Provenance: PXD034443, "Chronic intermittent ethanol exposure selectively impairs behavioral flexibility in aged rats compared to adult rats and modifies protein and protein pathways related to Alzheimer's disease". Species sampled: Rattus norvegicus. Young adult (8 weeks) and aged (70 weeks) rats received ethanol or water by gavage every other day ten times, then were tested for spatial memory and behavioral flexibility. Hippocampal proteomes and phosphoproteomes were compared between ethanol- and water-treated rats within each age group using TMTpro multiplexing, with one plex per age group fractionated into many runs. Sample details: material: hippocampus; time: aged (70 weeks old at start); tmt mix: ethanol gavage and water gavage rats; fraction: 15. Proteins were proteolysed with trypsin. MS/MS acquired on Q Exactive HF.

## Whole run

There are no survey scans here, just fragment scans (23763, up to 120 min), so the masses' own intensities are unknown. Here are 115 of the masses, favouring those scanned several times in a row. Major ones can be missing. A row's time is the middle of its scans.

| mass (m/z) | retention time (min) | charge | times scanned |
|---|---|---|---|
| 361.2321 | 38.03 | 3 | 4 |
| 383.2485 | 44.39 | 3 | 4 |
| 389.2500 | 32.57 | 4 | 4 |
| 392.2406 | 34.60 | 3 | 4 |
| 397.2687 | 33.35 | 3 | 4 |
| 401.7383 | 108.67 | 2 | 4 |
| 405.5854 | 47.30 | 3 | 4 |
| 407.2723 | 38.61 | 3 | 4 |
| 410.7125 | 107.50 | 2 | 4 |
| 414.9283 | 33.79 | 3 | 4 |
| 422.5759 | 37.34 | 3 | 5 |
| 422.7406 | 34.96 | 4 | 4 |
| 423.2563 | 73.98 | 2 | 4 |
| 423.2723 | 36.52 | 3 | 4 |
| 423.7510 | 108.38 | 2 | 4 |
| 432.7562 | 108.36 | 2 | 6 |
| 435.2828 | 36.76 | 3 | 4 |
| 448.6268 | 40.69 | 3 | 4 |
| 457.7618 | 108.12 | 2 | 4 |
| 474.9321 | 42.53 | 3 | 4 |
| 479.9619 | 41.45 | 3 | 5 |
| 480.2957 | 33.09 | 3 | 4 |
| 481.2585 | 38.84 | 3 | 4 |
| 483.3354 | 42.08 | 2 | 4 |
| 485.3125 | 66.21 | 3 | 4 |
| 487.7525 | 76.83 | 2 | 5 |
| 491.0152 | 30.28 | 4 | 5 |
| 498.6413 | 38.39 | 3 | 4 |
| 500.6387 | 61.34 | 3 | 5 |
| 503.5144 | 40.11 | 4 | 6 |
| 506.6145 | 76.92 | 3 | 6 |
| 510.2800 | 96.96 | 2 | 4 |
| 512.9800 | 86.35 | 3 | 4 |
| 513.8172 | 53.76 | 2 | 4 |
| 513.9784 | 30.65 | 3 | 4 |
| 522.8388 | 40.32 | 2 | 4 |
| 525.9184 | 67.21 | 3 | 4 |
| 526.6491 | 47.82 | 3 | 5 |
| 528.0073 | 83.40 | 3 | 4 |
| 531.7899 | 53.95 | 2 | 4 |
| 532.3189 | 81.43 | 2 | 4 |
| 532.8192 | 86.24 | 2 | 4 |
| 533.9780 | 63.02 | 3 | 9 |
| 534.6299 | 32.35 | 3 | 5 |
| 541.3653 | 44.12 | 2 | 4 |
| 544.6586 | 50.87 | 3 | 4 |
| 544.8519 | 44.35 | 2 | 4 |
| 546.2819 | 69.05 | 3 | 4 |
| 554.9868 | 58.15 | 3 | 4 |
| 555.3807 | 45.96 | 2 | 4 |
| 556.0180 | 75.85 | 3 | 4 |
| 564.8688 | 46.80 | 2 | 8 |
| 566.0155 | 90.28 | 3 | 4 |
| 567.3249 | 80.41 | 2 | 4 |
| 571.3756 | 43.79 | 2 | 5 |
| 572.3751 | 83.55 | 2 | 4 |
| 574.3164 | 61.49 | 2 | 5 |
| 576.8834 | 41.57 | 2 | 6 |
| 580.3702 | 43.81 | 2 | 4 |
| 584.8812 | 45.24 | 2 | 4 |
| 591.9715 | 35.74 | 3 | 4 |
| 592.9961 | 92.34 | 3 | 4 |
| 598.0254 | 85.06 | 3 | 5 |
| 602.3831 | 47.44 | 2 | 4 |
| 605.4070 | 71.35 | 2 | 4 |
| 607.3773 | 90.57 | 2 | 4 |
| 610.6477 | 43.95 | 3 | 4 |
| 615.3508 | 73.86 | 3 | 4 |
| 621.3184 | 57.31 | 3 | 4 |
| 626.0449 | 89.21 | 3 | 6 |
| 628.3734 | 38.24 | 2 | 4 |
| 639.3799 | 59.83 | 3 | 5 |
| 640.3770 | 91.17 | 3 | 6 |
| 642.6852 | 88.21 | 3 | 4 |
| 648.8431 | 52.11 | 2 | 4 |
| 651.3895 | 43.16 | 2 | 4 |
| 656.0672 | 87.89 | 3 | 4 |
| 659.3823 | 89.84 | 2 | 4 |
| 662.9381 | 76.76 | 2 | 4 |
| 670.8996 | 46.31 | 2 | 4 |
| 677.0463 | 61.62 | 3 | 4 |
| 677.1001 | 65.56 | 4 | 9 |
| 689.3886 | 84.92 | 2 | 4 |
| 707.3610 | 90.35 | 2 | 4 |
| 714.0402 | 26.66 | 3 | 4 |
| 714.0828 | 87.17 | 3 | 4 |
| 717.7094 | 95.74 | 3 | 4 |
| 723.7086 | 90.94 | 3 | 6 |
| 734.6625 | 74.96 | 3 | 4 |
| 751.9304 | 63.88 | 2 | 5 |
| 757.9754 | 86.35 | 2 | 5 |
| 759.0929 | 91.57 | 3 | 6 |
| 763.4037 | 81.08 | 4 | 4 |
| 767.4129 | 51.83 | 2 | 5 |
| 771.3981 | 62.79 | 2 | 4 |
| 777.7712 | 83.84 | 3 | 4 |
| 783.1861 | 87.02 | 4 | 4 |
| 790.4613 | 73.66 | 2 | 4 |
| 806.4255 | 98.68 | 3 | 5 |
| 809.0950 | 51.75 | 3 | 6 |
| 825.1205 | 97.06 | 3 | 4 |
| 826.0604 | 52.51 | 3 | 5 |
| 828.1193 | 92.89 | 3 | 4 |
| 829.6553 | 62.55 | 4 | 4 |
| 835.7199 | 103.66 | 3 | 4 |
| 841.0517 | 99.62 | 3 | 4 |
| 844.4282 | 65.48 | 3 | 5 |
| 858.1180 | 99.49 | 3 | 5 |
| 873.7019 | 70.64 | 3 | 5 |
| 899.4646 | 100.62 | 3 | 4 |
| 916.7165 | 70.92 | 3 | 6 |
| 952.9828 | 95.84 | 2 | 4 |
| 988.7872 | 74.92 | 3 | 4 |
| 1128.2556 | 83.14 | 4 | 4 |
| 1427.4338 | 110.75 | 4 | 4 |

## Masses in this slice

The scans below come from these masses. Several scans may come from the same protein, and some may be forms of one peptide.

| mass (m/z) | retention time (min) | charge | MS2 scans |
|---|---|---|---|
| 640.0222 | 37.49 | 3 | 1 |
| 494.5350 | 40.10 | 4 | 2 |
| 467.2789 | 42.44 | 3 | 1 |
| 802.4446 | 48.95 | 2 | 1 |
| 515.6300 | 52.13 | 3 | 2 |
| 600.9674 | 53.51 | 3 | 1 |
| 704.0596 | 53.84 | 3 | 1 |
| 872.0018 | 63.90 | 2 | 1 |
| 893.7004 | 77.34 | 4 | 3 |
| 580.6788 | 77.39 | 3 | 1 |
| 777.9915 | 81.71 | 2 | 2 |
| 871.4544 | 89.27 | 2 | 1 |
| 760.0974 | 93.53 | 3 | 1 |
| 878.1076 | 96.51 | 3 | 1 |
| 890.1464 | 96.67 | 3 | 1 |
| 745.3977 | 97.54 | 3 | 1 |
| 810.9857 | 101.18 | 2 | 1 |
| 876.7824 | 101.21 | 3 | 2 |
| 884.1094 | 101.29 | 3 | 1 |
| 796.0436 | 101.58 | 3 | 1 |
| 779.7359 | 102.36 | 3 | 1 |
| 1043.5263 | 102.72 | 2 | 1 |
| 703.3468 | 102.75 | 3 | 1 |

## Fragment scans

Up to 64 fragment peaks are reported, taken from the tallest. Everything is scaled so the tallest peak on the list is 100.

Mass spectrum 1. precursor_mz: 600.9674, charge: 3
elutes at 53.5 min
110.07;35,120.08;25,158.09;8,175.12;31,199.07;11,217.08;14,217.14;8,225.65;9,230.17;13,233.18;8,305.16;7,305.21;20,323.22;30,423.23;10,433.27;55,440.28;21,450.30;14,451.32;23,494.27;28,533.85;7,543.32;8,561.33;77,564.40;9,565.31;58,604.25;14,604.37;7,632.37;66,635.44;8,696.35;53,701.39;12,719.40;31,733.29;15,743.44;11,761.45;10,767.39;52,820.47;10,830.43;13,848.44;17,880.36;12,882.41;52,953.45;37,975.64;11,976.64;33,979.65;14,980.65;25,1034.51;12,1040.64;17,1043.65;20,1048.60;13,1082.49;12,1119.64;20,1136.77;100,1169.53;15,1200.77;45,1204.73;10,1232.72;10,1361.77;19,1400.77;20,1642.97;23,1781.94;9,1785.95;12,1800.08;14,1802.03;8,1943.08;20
Proposed peptide: (tmtpro)-QQASEADAMAATFR
Match confidence: secure, 99%
Alternatives: none
Protein: Galactose-1-phosphate uridylyltransferase (Galt, P43424)
Assigned peaks: 120.08: imm F, 158.09: y1-NH3+, 175.12: y1+, 199.07: int(SE-H2O), 217.08: int(SE), 305.16: y2-NH3+, 305.21: whole tag, 423.23: y3+, 433.27: b1+, 494.27: y4+, 543.32: b2-H2O+, 561.33: b2+, 565.31: y5+, 604.37: a3+, 632.37: b3+, 696.35: y6+, 701.39: b4-H2O+, 719.40: b4+, 767.39: y7+, 830.43: b5-H2O+, 848.44: b5+, 882.41: y8+, 953.45: y9+, 1034.51: b7+, 1082.49: y10+, 1169.53: y11+

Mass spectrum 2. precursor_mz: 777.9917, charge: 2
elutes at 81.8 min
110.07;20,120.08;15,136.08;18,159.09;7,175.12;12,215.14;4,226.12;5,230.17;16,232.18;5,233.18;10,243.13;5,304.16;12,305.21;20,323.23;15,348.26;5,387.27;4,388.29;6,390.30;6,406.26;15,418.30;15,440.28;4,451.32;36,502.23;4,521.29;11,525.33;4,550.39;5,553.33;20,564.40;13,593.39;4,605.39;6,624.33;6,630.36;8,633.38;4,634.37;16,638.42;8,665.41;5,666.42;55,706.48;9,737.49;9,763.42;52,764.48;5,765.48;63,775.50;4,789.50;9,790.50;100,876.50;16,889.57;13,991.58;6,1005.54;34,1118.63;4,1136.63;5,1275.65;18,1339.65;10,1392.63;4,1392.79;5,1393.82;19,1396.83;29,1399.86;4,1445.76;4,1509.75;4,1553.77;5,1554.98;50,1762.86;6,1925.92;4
Proposed peptide: (tmtpro)-TFLVPEIK(tmtpro)
Match confidence: secure, 99%
Alternatives: none
Protein: Calmodulin regulated spectrin-associated protein family, member 3 (Camsap3, A0A8I6AHT4)
Assigned peaks: 120.08: imm F, 305.21: whole tag, 406.26: b1+, 451.32: y1+, 525.33: a2+, 553.33: b2+, 564.40: y2+, 638.42: a3+, 666.42: b3+, 737.49: a4+, 765.48: b4+, 790.50: y4+, 889.57: y5+, 991.58: b6+, 1554.98: precursor+

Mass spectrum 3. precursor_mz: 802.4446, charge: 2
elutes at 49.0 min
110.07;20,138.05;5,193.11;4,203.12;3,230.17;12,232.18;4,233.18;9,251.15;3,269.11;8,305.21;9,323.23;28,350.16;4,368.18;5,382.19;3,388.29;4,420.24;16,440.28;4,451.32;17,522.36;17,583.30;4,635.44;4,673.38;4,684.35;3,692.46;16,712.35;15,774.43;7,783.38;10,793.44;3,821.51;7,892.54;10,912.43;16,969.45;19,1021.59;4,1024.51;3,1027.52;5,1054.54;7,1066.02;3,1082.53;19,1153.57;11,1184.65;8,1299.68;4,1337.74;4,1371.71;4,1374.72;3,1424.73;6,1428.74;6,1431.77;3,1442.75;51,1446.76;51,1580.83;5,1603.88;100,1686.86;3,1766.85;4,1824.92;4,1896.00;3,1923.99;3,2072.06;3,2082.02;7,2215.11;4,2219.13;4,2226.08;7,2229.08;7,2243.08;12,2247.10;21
Proposed peptide: (tmtpro)-DYEAEGIAK(tmtpro)
Match confidence: secure, 99%
Alternatives: none
Protein: Methylcrotonoyl-CoA carboxylase beta chain, mitochondrial (Mccc2, Q5XIT9)
Assigned peaks: 305.21: whole tag, 420.24: b1+, 451.32: y1+, 522.36: y2+, 583.30: b2+, 635.44: y3+, 684.35: a3+, 692.46: y4+, 712.35: b3+, 783.38: b4+, 793.44: precursor-H2O++, 821.51: y5+, 892.54: y6+, 912.43: b5+, 969.45: b6+, 1021.59: y7+, 1054.54: a7+, 1082.53: b7+, 1153.57: b8+, 1184.65: y8+, 1603.88: precursor+

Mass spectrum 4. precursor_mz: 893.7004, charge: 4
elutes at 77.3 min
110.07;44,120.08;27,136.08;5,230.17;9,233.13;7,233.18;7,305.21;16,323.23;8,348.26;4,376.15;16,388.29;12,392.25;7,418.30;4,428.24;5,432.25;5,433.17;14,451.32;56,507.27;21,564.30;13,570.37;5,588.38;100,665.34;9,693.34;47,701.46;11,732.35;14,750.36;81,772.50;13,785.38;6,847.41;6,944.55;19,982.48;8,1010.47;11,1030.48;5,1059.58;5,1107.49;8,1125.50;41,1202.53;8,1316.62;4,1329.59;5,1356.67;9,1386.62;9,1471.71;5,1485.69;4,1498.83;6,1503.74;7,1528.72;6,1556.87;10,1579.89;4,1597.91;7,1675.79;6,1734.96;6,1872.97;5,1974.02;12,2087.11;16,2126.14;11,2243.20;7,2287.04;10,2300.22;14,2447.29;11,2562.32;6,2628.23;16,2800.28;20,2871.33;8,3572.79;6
Proposed peptide: (tmtpro)-SDGEGPYDFGGVLTNSNRDIIN(deam)GDAIHK(tmtpro) at M+1
Match confidence: probable, 90%
Alternatives: none
Protein: Protein SCAI (Scai, A0A8I6GB80)
Assigned peaks: 110.07: imm H, 120.08: imm F, 136.08: imm Y, 305.21: whole tag, 376.15: int(PYD), 392.25: b1+, 433.17: int(GPYD), 451.32: y1+, 507.27: b2+, 564.30: b3+, 570.37: y2-H2O+, 588.38: y2+, 665.34: a4+, 693.34: b4+, 701.46: y3+, 732.35: b5-H2O+, 750.36: b5+, 772.50: y4+, 847.41: b6+, 944.55: y6+, 982.48: a7+, 1010.47: b7+, 1059.58: y7+, 1107.49: b8-H2O+, 1125.50: b8+, 1329.59: b10+, 1386.62: b11+, 1485.69: b12+, 1556.87: y11+

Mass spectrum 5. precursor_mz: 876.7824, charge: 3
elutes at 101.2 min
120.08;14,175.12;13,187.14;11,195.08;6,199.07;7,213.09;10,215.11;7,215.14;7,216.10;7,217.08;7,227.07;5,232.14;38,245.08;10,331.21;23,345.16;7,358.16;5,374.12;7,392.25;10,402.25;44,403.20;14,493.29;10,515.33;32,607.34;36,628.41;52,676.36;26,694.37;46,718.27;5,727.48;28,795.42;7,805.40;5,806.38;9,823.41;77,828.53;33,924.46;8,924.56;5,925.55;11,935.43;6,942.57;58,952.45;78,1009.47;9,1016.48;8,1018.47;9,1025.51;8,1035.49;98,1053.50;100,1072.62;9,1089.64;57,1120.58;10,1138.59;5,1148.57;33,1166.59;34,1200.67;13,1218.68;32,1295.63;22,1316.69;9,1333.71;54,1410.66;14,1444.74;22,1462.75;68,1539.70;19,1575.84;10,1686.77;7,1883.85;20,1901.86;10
Proposed peptide: (tmtpro)-STNSEETIEDEFNTVLLAVGR
Match confidence: secure, 99%
Alternatives: none
Protein: Thioredoxin reductase 1, cytoplasmic (Txnrd1, O89049)
Assigned peaks: 120.08: imm F, 175.12: y1+, 187.14: int(TI-CO), 199.07: int(SE-H2O), 215.11: y2-NH3+, 215.14: int(TI), 216.10: int(TN), 217.08: int(SE), 227.07: int(ED-H2O), 232.14: y2+, 245.08: int(ED), 331.21: y3+, 358.16: int(IED), 374.12: int(EDE), 392.25: b1+, 402.25: y4+, 493.29: b2+, 515.33: y5+, 607.34: b3+, 628.41: y6+, 676.36: b4-H2O+, 694.37: b4+, 727.48: y7+, 795.42: a5+, 805.40: b5-H2O+, 806.38: b5-NH3+, 823.41: b5+, 828.53: y8+, 924.46: a6+, 924.56: y9-H2O+, 925.55: y9-NH3+, 935.43: b6-NH3+, 942.57: y9+, 952.45: b6+, 1025.51: a7+, 1035.49: b7-H2O+, 1053.50: b7+, 1072.62: y10-NH3+, 1089.64: y10+, 1138.59: a8+, 1148.57: b8-H2O+, 1166.59: b8+, 1200.67: y11-H2O+, 1218.68: y11+, 1295.63: b9+, 1316.69: y12-NH3+, 1333.71: y12+, 1410.66: b10+, 1444.74: y13-H2O+, 1462.75: y13+, 1539.70: b11+, 1575.84: y14+, 1686.77: b12+, 1883.85: b14-H2O+, 1901.86: b14+

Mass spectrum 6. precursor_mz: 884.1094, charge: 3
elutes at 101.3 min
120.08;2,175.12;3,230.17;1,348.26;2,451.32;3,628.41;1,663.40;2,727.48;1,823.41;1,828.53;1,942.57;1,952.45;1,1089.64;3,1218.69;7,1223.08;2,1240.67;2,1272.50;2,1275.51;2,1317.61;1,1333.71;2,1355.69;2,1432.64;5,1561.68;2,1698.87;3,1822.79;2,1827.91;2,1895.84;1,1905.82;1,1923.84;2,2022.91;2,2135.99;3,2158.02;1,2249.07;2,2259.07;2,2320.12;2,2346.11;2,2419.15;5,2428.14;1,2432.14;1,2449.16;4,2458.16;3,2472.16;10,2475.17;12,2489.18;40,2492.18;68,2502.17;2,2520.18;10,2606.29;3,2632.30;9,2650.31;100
Proposed peptide: unassigned

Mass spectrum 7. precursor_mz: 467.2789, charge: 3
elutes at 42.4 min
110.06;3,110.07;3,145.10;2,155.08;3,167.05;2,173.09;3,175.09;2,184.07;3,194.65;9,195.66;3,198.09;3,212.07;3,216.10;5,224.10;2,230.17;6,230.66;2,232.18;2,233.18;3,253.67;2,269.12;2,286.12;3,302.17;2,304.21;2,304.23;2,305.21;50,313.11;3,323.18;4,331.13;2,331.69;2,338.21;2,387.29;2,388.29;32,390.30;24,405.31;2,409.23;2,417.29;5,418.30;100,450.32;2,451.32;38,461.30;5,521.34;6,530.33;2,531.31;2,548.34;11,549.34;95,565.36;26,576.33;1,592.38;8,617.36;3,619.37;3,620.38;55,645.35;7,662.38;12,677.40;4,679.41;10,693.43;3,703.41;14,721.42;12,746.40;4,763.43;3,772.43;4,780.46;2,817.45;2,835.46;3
Proposed peptide: (tmtpro)-IMATNNK(tmtpro)
Match confidence: secure, 99%
Alternatives: none
Protein: Thioredoxin reductase 1, cytoplasmic (Txnrd1, O89049)
Assigned peaks: 145.10: int(AT-CO), 155.08: int(AT-H2O), 173.09: int(AT), 198.09: int(TN-H2O), 216.10: int(TN), 305.21: whole tag, 331.69: y3-NH3++, 390.30: a1+, 418.30: b1+, 451.32: y1+, 521.34: a2+, 548.34: y2-NH3+, 549.34: b2+, 565.36: y2+, 592.38: a3+, 620.38: b3+, 662.38: y3-NH3+, 679.41: y3+, 693.43: a4+, 703.41: b4-H2O+, 721.42: b4+, 763.43: y4-NH3+, 780.46: y4+, 835.46: b5+

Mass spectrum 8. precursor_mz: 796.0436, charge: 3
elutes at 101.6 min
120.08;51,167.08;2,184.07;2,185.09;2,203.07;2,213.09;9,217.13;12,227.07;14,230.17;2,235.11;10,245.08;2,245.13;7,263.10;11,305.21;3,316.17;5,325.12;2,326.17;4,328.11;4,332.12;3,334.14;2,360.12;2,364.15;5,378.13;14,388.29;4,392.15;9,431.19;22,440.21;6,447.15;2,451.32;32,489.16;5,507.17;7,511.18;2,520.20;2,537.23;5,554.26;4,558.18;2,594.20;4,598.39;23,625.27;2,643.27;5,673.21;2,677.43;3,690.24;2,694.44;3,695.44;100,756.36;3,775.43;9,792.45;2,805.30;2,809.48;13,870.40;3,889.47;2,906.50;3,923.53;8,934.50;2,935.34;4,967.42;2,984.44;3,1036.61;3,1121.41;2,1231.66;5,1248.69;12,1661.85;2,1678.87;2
Proposed peptide: (ac)-SDFDSNPFADPDLNNPFK(tmtpro)
Match confidence: secure, 99%
Alternatives: none
Protein: Secretory carrier-associated membrane protein 1 (Scamp1, P56603)
Assigned peaks: 120.08: imm F, 185.09: int(DP-CO), 203.07: int(DS), 213.09: int(DP), 217.13: int(PF-CO), 227.07: b2-H2O+, 235.11: int(DF-CO), 245.08: b2+, 245.13: int(PF), 263.10: int(DF), 305.21: whole tag, 316.17: int(PFA), 326.17: int(PDL), 328.11: int(DPD), 334.14: int(FAD), 364.15: a3+, 378.13: int(DFD), 392.15: b3+, 431.19: int(PFAD), 440.21: int(PDLN), 451.32: y1+, 489.16: b4-H2O+, 507.17: b4+, 554.26: int(PDLNN), 594.20: b5+, 598.39: y2+, 643.27: int(PFADPD), 677.43: y3-H2O+, 690.24: b6-H2O+, 695.44: y3+, 792.45: y4-NH3+, 805.30: b7+, 809.48: y4+, 906.50: y5-NH3+, 923.53: y5+, 935.34: b8-NH3+, 1036.61: y6+, 1121.41: b10-NH3+, 1231.66: y8-NH3+, 1248.69: y8+, 1661.85: y12-NH3+, 1678.87: y12+

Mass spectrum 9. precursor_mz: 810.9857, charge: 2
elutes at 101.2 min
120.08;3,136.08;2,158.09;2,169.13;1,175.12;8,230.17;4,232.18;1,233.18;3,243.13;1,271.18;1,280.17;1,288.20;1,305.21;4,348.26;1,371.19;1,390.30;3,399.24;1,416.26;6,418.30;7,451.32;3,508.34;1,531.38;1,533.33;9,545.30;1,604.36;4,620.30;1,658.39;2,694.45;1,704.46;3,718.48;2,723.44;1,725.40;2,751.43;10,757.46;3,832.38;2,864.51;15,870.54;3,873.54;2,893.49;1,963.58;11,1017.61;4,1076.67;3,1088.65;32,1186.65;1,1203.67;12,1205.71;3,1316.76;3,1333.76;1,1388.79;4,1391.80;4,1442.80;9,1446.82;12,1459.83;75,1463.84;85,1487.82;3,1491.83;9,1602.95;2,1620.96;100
Proposed peptide: (tmtpro)-LDAFLVLEQLR
Match confidence: secure, 99%
Alternatives: none
Protein: Myosin-11 (Fragments) (Myh11, Q63862)
Assigned peaks: 120.08: imm F, 158.09: y1-NH3+, 175.12: y1+, 271.18: y2-NH3+, 288.20: y2+, 305.21: whole tag, 371.19: int(LEQ), 390.30: a1+, 399.24: y3-NH3+, 416.26: y3+, 418.30: b1+, 533.33: b2+, 545.30: y4+, 604.36: b3+, 658.39: y5+, 723.44: a4+, 751.43: b4+, 757.46: y6+, 864.51: b5+, 870.54: y7+, 963.58: b6+, 1017.61: y8+, 1076.67: b7+, 1088.65: y9+, 1186.65: y10-NH3+, 1203.67: y10+, 1205.71: b8+, 1333.76: b9+, 1620.96: precursor+

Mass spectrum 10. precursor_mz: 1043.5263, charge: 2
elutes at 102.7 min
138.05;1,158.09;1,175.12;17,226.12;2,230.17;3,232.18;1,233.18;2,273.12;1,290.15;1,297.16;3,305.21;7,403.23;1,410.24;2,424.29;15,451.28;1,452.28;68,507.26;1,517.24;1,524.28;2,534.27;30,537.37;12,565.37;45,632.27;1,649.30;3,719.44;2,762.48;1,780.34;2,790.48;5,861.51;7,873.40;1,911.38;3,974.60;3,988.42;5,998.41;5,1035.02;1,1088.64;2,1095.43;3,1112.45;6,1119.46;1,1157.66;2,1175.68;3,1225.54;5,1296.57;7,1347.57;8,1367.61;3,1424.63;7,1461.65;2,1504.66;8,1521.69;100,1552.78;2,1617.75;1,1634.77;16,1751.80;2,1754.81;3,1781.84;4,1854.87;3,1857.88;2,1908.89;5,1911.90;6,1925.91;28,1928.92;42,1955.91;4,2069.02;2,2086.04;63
Proposed peptide: (tmtpro)-FIPGAALNSMMDMLDR
Match confidence: secure, 99%
Alternatives: none
Protein: Isoleucine--tRNA ligase, mitochondrial (Iars2, A0A0G2K261)
Assigned peaks: 158.09: y1-NH3+, 175.12: y1+, 226.12: int(PGA), 273.12: y2-NH3+, 290.15: y2+, 297.16: int(PGAA), 305.21: whole tag, 403.23: y3+, 410.24: int(PGAAL), 424.29: a1+, 452.28: b1+, 517.24: y4-NH3+, 524.28: int(PGAALN), 534.27: y4+, 537.37: a2+, 565.37: b2+, 632.27: y5-NH3+, 649.30: y5+, 719.44: b4+, 762.48: a5+, 780.34: y6+, 790.48: b5+, 861.51: b6+, 911.38: y7+, 974.60: b7+, 998.41: y8+, 1035.02: precursor-NH3++, 1088.64: b8+, 1095.43: y9-NH3+, 1112.45: y9+, 1157.66: b9-H2O+, 1175.68: b9+, 1225.54: y10+, 1296.57: y11+, 1367.61: y12+, 1424.63: y13+, 1504.66: y14-NH3+, 1521.69: y14+, 1552.78: b12+, 1617.75: y15-NH3+, 1634.77: y15+, 2086.04: precursor+

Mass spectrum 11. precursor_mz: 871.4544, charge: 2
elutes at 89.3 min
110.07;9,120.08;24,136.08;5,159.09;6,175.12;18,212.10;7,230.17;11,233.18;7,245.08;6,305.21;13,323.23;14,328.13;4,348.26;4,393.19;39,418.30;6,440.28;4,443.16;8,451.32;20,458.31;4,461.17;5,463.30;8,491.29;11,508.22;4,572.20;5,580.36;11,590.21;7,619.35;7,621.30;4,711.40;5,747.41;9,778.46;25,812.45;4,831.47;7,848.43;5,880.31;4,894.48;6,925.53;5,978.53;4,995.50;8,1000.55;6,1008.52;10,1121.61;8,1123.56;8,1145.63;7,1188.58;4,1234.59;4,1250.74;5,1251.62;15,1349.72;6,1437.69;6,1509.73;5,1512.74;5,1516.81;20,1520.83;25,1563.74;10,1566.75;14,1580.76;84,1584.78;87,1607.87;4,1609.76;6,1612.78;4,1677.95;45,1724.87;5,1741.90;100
Proposed peptide: (tmtpro)-WQQFNILDSMR
Match confidence: secure, 99%
Alternatives: none
Protein: CRK SH3-binding GNRP (Rapgef1, F1M8L9)
Assigned peaks: 120.08: imm F, 159.09: imm W, 175.12: y1+, 305.21: whole tag, 393.19: y3+, 463.30: a1+, 491.29: b1+, 508.22: y4+, 619.35: b2+, 621.30: y5+, 747.41: b3+, 848.43: y7+, 894.48: b4+, 995.50: y8+, 1008.52: b5+, 1121.61: b6+, 1123.56: y9+, 1234.59: y10-NH3+, 1251.62: y10+, 1349.72: b8+, 1741.90: precursor+

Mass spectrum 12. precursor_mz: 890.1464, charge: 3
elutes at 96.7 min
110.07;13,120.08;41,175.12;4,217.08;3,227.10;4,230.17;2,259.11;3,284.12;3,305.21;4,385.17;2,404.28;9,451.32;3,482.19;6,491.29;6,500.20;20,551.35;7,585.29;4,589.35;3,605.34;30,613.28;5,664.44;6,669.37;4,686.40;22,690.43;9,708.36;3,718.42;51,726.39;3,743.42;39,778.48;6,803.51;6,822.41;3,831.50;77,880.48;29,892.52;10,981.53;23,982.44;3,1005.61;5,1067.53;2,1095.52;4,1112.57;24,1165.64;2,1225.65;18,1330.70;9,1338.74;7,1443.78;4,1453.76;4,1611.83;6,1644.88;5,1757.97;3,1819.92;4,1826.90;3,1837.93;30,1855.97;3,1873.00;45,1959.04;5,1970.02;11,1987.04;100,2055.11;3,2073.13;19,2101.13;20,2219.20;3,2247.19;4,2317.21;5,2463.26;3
Proposed peptide: (tmtpro)-WNLIPEGTDILMTHGPPLGFR
Match confidence: secure, 99%
Alternatives: none
Protein: Metallophosphoesterase MPPED2 (Mpped2, B1WBP0)
Assigned peaks: 110.07: imm H, 120.08: imm F, 175.12: y1+, 217.08: int(TD), 227.10: int(PE), 284.12: int(PEG), 305.21: whole tag, 385.17: int(PEGT), 491.29: b1+, 500.20: int(PEGTD), 589.35: y5+, 605.34: b2+, 613.28: int(PEGTDI), 669.37: y6-NH3+, 686.40: y6+, 690.43: a3+, 718.42: b3+, 726.39: y7-NH3+, 743.42: y7+, 803.51: a4+, 831.50: b4+, 880.48: y8+, 981.53: y9+, 1112.57: y10+, 1225.65: y11+, 1330.70: b9+, 1338.74: y12+, 1443.78: b10+, 1453.76: y13+, 1611.83: y15+, 1819.92: y17-H2O+, 1837.93: y17+

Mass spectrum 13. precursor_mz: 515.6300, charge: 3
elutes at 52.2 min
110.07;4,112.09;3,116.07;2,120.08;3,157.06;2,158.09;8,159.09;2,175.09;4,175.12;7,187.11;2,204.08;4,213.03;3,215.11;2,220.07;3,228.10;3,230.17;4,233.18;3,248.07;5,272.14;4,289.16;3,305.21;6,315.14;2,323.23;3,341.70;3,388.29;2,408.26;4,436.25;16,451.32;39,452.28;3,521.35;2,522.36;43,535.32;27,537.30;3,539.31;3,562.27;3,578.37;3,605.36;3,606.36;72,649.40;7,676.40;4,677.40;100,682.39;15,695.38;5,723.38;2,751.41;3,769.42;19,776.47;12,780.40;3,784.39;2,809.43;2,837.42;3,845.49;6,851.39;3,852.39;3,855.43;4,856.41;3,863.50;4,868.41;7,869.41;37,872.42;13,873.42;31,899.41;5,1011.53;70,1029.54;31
Proposed peptide: (tmtpro)-MVAAVSC(cam)AK(tmtpro)
Match confidence: secure, 99%
Alternatives: none
Protein: Methylcrotonoyl-CoA carboxylase beta chain, mitochondrial (Mccc2, Q5XIT9)
Assigned peaks: 187.11: int(VS), 220.07: int(SC(cam)-CO), 248.07: int(SC(cam)), 305.21: whole tag, 341.70: y3++, 408.26: a1+, 436.25: b1+, 451.32: y1+, 522.36: y2+, 535.32: b2+, 578.37: a3+, 606.36: b3+, 649.40: a4+, 677.40: b4+, 682.39: y3+, 751.41: y4-H2O+, 769.42: y4+, 776.47: b5+, 845.49: b6-H2O+, 863.50: b6+

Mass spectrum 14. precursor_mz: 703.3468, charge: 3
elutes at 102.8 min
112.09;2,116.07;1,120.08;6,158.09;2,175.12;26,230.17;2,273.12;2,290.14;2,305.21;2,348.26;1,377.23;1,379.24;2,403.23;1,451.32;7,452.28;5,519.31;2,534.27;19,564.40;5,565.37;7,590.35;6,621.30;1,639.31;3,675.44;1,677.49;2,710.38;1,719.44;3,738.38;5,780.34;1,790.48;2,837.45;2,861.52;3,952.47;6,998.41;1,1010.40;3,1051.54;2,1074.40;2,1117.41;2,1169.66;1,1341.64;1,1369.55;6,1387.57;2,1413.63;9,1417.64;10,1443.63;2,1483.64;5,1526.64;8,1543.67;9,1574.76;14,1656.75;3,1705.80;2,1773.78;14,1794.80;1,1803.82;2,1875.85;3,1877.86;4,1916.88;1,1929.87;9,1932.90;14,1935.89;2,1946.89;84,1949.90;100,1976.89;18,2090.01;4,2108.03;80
Proposed peptide: not identified

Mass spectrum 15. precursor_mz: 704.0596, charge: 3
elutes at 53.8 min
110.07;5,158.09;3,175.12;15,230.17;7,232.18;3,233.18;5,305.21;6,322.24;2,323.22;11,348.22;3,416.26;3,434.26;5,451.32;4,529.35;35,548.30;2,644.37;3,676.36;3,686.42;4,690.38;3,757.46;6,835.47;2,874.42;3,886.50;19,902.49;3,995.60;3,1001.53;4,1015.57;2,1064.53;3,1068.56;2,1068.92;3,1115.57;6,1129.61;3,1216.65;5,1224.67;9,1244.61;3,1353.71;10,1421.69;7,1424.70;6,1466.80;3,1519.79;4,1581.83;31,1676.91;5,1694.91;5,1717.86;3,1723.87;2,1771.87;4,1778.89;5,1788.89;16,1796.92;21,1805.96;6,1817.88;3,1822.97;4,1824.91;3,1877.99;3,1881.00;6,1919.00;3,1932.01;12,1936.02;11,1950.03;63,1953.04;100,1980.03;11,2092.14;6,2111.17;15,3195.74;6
Proposed peptide: (tmtpro)-EK(tmtpro)ENDELDIQLR
Match confidence: secure, 99%
Alternatives: none
Protein: Diaphanous-related formin 2 (Diaph2, A0A8I5ZUN2)
Assigned peaks: 158.09: y1-NH3+, 175.12: y1+, 305.21: whole tag, 416.26: y3+, 434.26: b1+, 529.35: y4+, 644.37: y5+, 757.46: y6+, 886.50: y7+, 995.60: b3+, 1001.53: y8+, 1115.57: y9+, 1224.67: b5+, 1244.61: y10+, 1353.71: b6+, 1466.80: b7+, 1581.83: b8+, 1676.91: y11+, 1694.91: b9+, 1822.97: b10+

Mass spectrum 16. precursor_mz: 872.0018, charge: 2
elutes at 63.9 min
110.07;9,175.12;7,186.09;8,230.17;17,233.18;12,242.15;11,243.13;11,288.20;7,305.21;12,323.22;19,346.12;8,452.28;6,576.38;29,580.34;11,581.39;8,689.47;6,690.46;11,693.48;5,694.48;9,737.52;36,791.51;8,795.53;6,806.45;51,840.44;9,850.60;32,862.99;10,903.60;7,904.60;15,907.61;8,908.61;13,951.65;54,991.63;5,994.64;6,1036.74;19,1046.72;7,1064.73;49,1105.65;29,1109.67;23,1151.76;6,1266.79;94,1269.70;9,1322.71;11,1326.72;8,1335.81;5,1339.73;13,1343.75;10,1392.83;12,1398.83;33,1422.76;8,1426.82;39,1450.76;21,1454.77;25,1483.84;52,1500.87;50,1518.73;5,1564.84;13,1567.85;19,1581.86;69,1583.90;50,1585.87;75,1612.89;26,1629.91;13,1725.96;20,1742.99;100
Proposed peptide: (tmtpro)-K(tmtpro)ITISDC(cam)GQL
Match confidence: secure, 99%
Alternatives: none
Protein: Peptidyl-prolyl cis-trans isomerase A (Ppia, P10111)
Assigned peaks: 242.15: y2-H2O+, 243.13: y2-NH3+, 305.21: whole tag, 346.12: int(C(cam)GQ), 576.38: b5++, 737.52: b1+, 806.45: b9++, 850.60: b2+, 862.99: precursor-H2O++, 951.65: b3+, 1036.74: a4+, 1046.72: b4-H2O+, 1064.73: b4+, 1151.76: b5+, 1266.79: b6+, 1398.83: a7+, 1426.82: b7+, 1483.84: b8+, 1742.99: precursor+

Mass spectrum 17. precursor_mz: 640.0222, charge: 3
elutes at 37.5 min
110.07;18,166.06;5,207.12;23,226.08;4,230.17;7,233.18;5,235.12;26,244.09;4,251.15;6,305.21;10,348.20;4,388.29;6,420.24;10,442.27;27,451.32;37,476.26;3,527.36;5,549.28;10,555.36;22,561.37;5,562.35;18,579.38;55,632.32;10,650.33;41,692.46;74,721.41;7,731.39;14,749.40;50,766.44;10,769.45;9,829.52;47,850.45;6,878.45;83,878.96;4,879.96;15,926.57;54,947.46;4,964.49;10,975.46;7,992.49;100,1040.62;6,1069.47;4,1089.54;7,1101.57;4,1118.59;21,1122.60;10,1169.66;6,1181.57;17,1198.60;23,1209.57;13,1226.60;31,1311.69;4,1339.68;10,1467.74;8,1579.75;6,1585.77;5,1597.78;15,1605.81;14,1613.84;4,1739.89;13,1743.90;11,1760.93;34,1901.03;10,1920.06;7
Proposed peptide: (tmtpro)-DETVENPHLQK(tmtpro)
Match confidence: secure, 99%
Alternatives: none
Protein: Protein SCAI (Scai, A0A8I6GB80)
Assigned peaks: 110.07: imm H, 207.12: int(PH-CO), 226.08: int(EN-H2O), 235.12: int(PH), 244.09: int(EN), 251.15: int(HL), 305.21: whole tag, 348.20: int(PHL), 420.24: b1+, 451.32: y1+, 476.26: int(PHLQ), 549.28: b2+, 561.37: y2-H2O+, 562.35: y2-NH3+, 579.38: y2+, 632.32: b3-H2O+, 650.33: b3+, 692.46: y3+, 721.41: a4+, 731.39: b4-H2O+, 749.40: b4+, 829.52: y4+, 850.45: a5+, 878.45: b5+, 926.57: y5+, 964.49: a6+, 975.46: b6-NH3+, 992.49: b6+, 1040.62: y6+, 1089.54: b7+, 1169.66: y7+, 1198.60: a8+, 1209.57: b8-NH3+, 1226.60: b8+, 1311.69: a9+, 1339.68: b9+, 1467.74: b10+

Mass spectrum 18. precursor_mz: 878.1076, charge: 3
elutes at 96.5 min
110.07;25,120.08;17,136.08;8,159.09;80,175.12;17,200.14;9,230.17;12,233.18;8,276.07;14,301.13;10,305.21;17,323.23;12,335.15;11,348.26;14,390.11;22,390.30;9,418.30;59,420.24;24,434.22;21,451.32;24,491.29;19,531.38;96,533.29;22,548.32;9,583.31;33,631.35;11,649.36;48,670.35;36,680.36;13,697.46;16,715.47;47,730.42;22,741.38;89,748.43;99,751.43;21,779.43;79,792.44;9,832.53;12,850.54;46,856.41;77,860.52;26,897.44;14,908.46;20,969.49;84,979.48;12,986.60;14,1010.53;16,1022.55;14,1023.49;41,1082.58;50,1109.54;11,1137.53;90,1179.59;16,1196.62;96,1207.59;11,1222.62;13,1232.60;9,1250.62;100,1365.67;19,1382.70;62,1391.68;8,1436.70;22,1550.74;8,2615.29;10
Proposed peptide: (tmtpro)-WGTVC(cam)DNLWNLLDAHVVC(cam)R
Match confidence: secure, 99%
Alternatives: none
Protein: Galectin-3-binding protein (Lgals3bp, O70513)
Assigned peaks: 110.07: imm H, 159.09: imm W, 175.12: y1+, 276.07: int(C(cam)D), 301.13: int(WN), 305.21: whole tag, 335.15: y2+, 390.11: int(C(cam)DN), 434.22: y3+, 491.29: b1+, 533.29: y4+, 548.32: b2+, 631.35: b3-H2O+, 649.36: b3+, 670.35: y5+, 730.42: b4-H2O+, 741.38: y6+, 748.43: b4+, 856.41: y7+, 908.46: b5+, 969.49: y8+, 1023.49: b6+, 1082.58: y9+, 1109.54: a7+, 1137.53: b7+, 1179.59: y10-NH3+, 1196.62: y10+, 1222.62: a8+, 1232.60: b8-H2O+, 1250.62: b8+, 1365.67: y11-NH3+, 1382.70: y11+, 1436.70: b9+, 1550.74: b10+

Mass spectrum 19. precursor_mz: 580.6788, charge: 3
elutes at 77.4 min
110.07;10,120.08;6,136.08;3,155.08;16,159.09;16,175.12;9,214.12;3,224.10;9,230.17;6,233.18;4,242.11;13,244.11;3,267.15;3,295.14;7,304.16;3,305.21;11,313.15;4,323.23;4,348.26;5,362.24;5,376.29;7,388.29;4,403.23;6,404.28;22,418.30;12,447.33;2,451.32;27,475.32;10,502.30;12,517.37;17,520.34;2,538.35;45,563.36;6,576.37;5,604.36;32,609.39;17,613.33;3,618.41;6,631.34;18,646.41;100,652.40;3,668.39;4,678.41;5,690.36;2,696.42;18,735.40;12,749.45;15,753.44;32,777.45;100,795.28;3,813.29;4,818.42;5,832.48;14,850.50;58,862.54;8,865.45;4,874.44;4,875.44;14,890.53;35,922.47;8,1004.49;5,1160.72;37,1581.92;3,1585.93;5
Proposed peptide: (tmtpro)-VLEMLPGSASK(tmtpro)
Match confidence: secure, 99%
Alternatives: none
Protein: CRK SH3-binding GNRP (Rapgef1, F1M8L9)
Assigned peaks: 155.08: int(PG), 224.10: int(PGS-H2O), 242.11: int(PGS), 305.21: whole tag, 313.15: int(PGSA), 376.29: a1+, 404.28: b1+, 451.32: y1+, 517.37: b2+, 520.34: y2-H2O+, 538.35: y2+, 609.39: y3+, 618.41: a3+, 646.41: b3+, 678.41: y4-H2O+, 696.42: y4+, 749.45: a4+, 753.44: y5+, 777.45: b4+, 832.48: y6-H2O+, 850.50: y6+, 862.54: a5+, 890.53: b5+

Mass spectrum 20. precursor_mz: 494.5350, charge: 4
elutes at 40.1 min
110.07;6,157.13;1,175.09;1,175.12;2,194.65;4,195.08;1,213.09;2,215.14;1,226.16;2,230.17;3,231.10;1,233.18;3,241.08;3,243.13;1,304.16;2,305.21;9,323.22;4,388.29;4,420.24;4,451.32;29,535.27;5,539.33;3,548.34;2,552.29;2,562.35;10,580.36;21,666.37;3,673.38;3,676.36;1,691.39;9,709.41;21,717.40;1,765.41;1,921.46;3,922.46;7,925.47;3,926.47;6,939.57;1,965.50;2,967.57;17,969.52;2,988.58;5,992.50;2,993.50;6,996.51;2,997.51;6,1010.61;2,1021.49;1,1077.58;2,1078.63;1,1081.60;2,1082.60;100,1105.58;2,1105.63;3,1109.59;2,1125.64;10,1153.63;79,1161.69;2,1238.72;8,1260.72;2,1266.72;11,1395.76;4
Proposed peptide: (tmtpro)-DDK(tmtpro)DAIEEK(tmtpro)
Match confidence: secure, 99%
Alternatives: none
Protein: Lon protease homolog, mitochondrial (Lonp1, Q924S5)
Assigned peaks: 215.14: int(IE-CO), 226.16: y1++, 243.13: int(IE), 305.21: whole tag, 420.24: b1+, 451.32: y1+, 535.27: b2+, 548.34: int(DK(tmtpro)), 562.35: y2-H2O+, 580.36: y2+, 691.39: y3-H2O+, 709.41: y3+, 939.57: a3+, 967.57: b3+, 1082.60: b4+, 1125.64: a5+, 1153.63: b5+, 1238.72: a6+, 1266.72: b6+, 1395.76: b7+

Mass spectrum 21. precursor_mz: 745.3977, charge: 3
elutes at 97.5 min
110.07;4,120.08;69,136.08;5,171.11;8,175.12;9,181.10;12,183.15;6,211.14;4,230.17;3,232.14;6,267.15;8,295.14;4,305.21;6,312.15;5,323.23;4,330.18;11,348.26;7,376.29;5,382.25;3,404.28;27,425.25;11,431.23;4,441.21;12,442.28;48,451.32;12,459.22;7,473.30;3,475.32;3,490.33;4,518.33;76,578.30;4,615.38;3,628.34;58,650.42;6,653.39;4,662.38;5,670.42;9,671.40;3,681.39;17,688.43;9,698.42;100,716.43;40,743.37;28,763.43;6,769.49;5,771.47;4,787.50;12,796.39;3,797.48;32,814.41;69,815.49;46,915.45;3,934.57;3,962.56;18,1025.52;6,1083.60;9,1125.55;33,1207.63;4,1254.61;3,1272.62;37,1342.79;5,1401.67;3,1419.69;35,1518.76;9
Proposed peptide: (tmtpro)-VNPTVFFD(-h2o)ITADGEPLGR
Match confidence: favoured, 70%
Alternatives: (tmtpro)-VNPTVFFDIT(-h2o)ADGEPLGR (outside chance, 15%)
These differ only in where the modification sits.
Protein: Peptidyl-prolyl cis-trans isomerase A (Ppia, P10111)
Assigned peaks, assuming the first: 120.08: imm F, 171.11: int(LG), 175.12: y1+, 183.15: int(PL-CO), 211.14: int(PL), 232.14: y2+, 267.15: int(FF-CO), 295.14: int(FF), 305.21: whole tag, 312.15: int(D(-h2o)IT), 376.29: a1+, 404.28: b1+, 425.25: y4-NH3+, 442.28: y4+, 459.22: int(FD(-h2o)IT), 490.33: a2+, 518.33: b2+, 615.38: b3+, 628.34: y6+, 688.43: a4+, 698.42: b4-H2O+, 716.43: b4+, 743.37: y7+, 787.50: a5+, 796.39: y8-H2O+, 797.48: b5-H2O+, 814.41: y8+, 815.49: b5+, 915.45: y9+, 934.57: a6+, 962.56: b6+, 1125.55: y11+, 1254.61: y12-H2O+, 1272.62: y12+, 1401.67: y13-H2O+, 1419.69: y13+, 1518.76: y14+

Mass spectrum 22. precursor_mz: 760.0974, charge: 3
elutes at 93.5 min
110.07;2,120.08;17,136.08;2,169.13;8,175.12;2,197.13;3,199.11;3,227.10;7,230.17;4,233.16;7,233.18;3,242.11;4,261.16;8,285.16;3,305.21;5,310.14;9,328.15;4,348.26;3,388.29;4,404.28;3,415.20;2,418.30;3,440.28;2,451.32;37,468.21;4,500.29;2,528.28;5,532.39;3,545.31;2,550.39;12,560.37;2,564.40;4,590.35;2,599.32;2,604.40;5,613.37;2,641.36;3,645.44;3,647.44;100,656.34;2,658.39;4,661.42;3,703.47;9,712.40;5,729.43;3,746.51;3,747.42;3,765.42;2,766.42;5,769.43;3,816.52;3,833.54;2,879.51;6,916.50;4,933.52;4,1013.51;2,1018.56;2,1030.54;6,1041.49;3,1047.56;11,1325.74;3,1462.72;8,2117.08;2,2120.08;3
Proposed peptide: FLLGNLAGFNPETASVPVK(tmtpro)
Match confidence: secure, 99%
Alternatives: none
Protein: Isoleucine--tRNA ligase, mitochondrial (Iars2, A0A0G2K261)
Assigned peaks: 120.08: imm F, 169.13: int(VP-CO), 197.13: int(VP), 199.11: int(PE-CO), 227.10: int(PE), 233.16: a2+, 261.16: b2+, 285.16: int(LGN), 305.21: whole tag, 310.14: int(PET-H2O), 328.15: int(PET), 451.32: y1+, 528.28: b5-NH3+, 545.31: b5+, 550.39: y2+, 641.36: b6-NH3+, 647.44: y3+, 658.39: b6+, 712.40: b7-NH3+, 729.43: b7+, 746.51: y4+, 766.42: y12-H2O++, 769.43: b8-NH3+, 816.52: y5-NH3+, 833.54: y5+, 916.50: b9-NH3+, 933.52: b9+, 1030.54: b10-NH3+, 1047.56: b10+

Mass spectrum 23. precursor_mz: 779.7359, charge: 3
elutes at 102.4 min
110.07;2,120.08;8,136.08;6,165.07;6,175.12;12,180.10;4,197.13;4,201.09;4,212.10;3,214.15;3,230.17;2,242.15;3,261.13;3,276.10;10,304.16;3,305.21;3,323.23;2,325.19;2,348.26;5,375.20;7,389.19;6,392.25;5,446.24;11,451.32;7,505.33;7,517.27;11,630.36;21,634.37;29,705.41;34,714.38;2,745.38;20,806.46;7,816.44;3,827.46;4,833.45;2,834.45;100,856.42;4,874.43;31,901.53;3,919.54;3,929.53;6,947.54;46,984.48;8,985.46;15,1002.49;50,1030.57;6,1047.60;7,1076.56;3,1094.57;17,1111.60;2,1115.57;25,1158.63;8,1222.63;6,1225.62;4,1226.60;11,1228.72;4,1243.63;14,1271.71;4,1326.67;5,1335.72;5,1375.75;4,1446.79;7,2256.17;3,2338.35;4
Proposed peptide: (tmtpro)-SLEAELM(ox)QLQEDLAAAER
Match confidence: secure, 99%
Alternatives: none
Protein: Myosin-11 (Fragments) (Myh11, Q63862)
Assigned peaks: 175.12: y1+, 201.09: int(EA), 214.15: int(QL-CO), 242.15: int(QL), 261.13: int(LM(ox)), 276.10: int(M(ox)Q), 304.16: y2+, 305.21: whole tag, 375.20: y3+, 389.19: int(LM(ox)Q), 392.25: b1+, 446.24: y4+, 505.33: b2+, 517.27: y5+, 630.36: y6+, 634.37: b3+, 705.41: b4+, 745.38: y7+, 806.46: a5+, 816.44: b5-H2O+, 834.45: b5+, 856.42: y8-H2O+, 874.43: y8+, 919.54: a6+, 929.53: b6-H2O+, 947.54: b6+, 984.48: y9-H2O+, 985.46: y9-NH3+, 1002.49: y9+, 1030.57: b7-CH4SO+, 1076.56: b7-H2O+, 1094.57: b7+, 1115.57: y10+, 1158.63: b8-CH4SO+, 1222.63: b8+, 1225.62: y11-H2O+, 1226.60: y11-NH3+, 1243.63: y11+, 1271.71: b9-CH4SO+, 1326.67: y12-CH4SO+, 1335.72: b9+

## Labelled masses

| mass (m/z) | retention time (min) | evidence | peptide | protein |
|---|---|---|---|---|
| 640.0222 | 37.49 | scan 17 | (tmtpro)-DETVENPHLQK(tmtpro) | Scai |
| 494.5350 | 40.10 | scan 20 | (tmtpro)-DDK(tmtpro)DAIEEK(tmtpro) | Lonp1 |
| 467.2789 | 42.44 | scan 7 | (tmtpro)-IMATNNK(tmtpro) | Txnrd1 |
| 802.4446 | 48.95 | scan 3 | (tmtpro)-DYEAEGIAK(tmtpro) | Mccc2 |
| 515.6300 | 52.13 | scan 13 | (tmtpro)-MVAAVSC(cam)AK(tmtpro) | Mccc2 |
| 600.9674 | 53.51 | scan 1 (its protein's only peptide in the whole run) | (tmtpro)-QQASEADAMAATFR | Galt (rests on one peptide) |
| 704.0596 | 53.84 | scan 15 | (tmtpro)-EK(tmtpro)ENDELDIQLR | Diaph2 |
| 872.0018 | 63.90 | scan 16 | (tmtpro)-K(tmtpro)ITISDC(cam)GQL | Ppia |
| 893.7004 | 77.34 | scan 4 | (tmtpro)-SDGEGPYDFGGVLTNSNRDIIN(deam)GDAIHK(tmtpro) at M+1 | Scai |
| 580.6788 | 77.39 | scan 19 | (tmtpro)-VLEMLPGSASK(tmtpro) | Rapgef1 |
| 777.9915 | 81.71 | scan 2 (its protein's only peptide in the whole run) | (tmtpro)-TFLVPEIK(tmtpro) | Camsap3 (rests on one peptide) |
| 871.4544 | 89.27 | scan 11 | (tmtpro)-WQQFNILDSMR | Rapgef1 |
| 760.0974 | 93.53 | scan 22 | FLLGNLAGFNPETASVPVK(tmtpro) | Iars2 |
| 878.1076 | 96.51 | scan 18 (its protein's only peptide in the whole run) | (tmtpro)-WGTVC(cam)DNLWNLLDAHVVC(cam)R | Lgals3bp (rests on one peptide) |
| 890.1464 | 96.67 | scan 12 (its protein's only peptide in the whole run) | (tmtpro)-WNLIPEGTDILMTHGPPLGFR | Mpped2 (rests on one peptide) |
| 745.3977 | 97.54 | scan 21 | (tmtpro)-VNPTVFFD(-h2o)ITADGEPLGR (site uncertain) | Ppia |
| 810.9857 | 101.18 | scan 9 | (tmtpro)-LDAFLVLEQLR | Myh11 |
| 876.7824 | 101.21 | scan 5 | (tmtpro)-STNSEETIEDEFNTVLLAVGR | Txnrd1 |
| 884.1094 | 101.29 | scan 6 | unassigned | - |
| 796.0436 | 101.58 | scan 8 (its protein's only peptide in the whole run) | (ac)-SDFDSNPFADPDLNNPFK(tmtpro) | Scamp1 (rests on one peptide) |
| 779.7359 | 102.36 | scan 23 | (tmtpro)-SLEAELM(ox)QLQEDLAAAER | Myh11 |
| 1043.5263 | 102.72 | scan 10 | (tmtpro)-FIPGAALNSMMDMLDR | Iars2 |
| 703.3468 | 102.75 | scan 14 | unassigned | - |

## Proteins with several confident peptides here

- Scans 3 and 13: 2 peptides of Methylcrotonoyl-CoA carboxylase beta chain, mitochondrial (Mccc2, Q5XIT9). These scans cover residues 412-420 and 425-433 of its 563 residues.
- Scans 4 and 17: 2 peptides of Protein SCAI (Scai, A0A8I6GB80). These scans cover residues 379-406 and 574-584 of its 607 residues.
- Scans 5 and 7: 2 peptides of Thioredoxin reductase 1, cytoplasmic (Txnrd1, O89049). These scans cover residues 140-146 and 273-293 of its 499 residues.
- Scans 9 and 23: 2 peptides of Myosin-11 (Fragments) (Myh11, Q63862). These scans cover residues 553-563 and 1039-1056 of its 1327 residues.
- Scans 10 and 22: 2 peptides of Isoleucine--tRNA ligase, mitochondrial (Iars2, A0A0G2K261). These scans cover residues 501-516 and 732-750 of its 986 residues.
- Scans 11 and 19: 2 peptides of CRK SH3-binding GNRP (Rapgef1, F1M8L9). These scans cover residues 137-147 and 1192-1202 of its 1256 residues.
- Scans 16 and 21: 2 peptides of Peptidyl-prolyl cis-trans isomerase A (Ppia, P10111). These scans cover residues 2-19 and 155-164 of its 164 residues.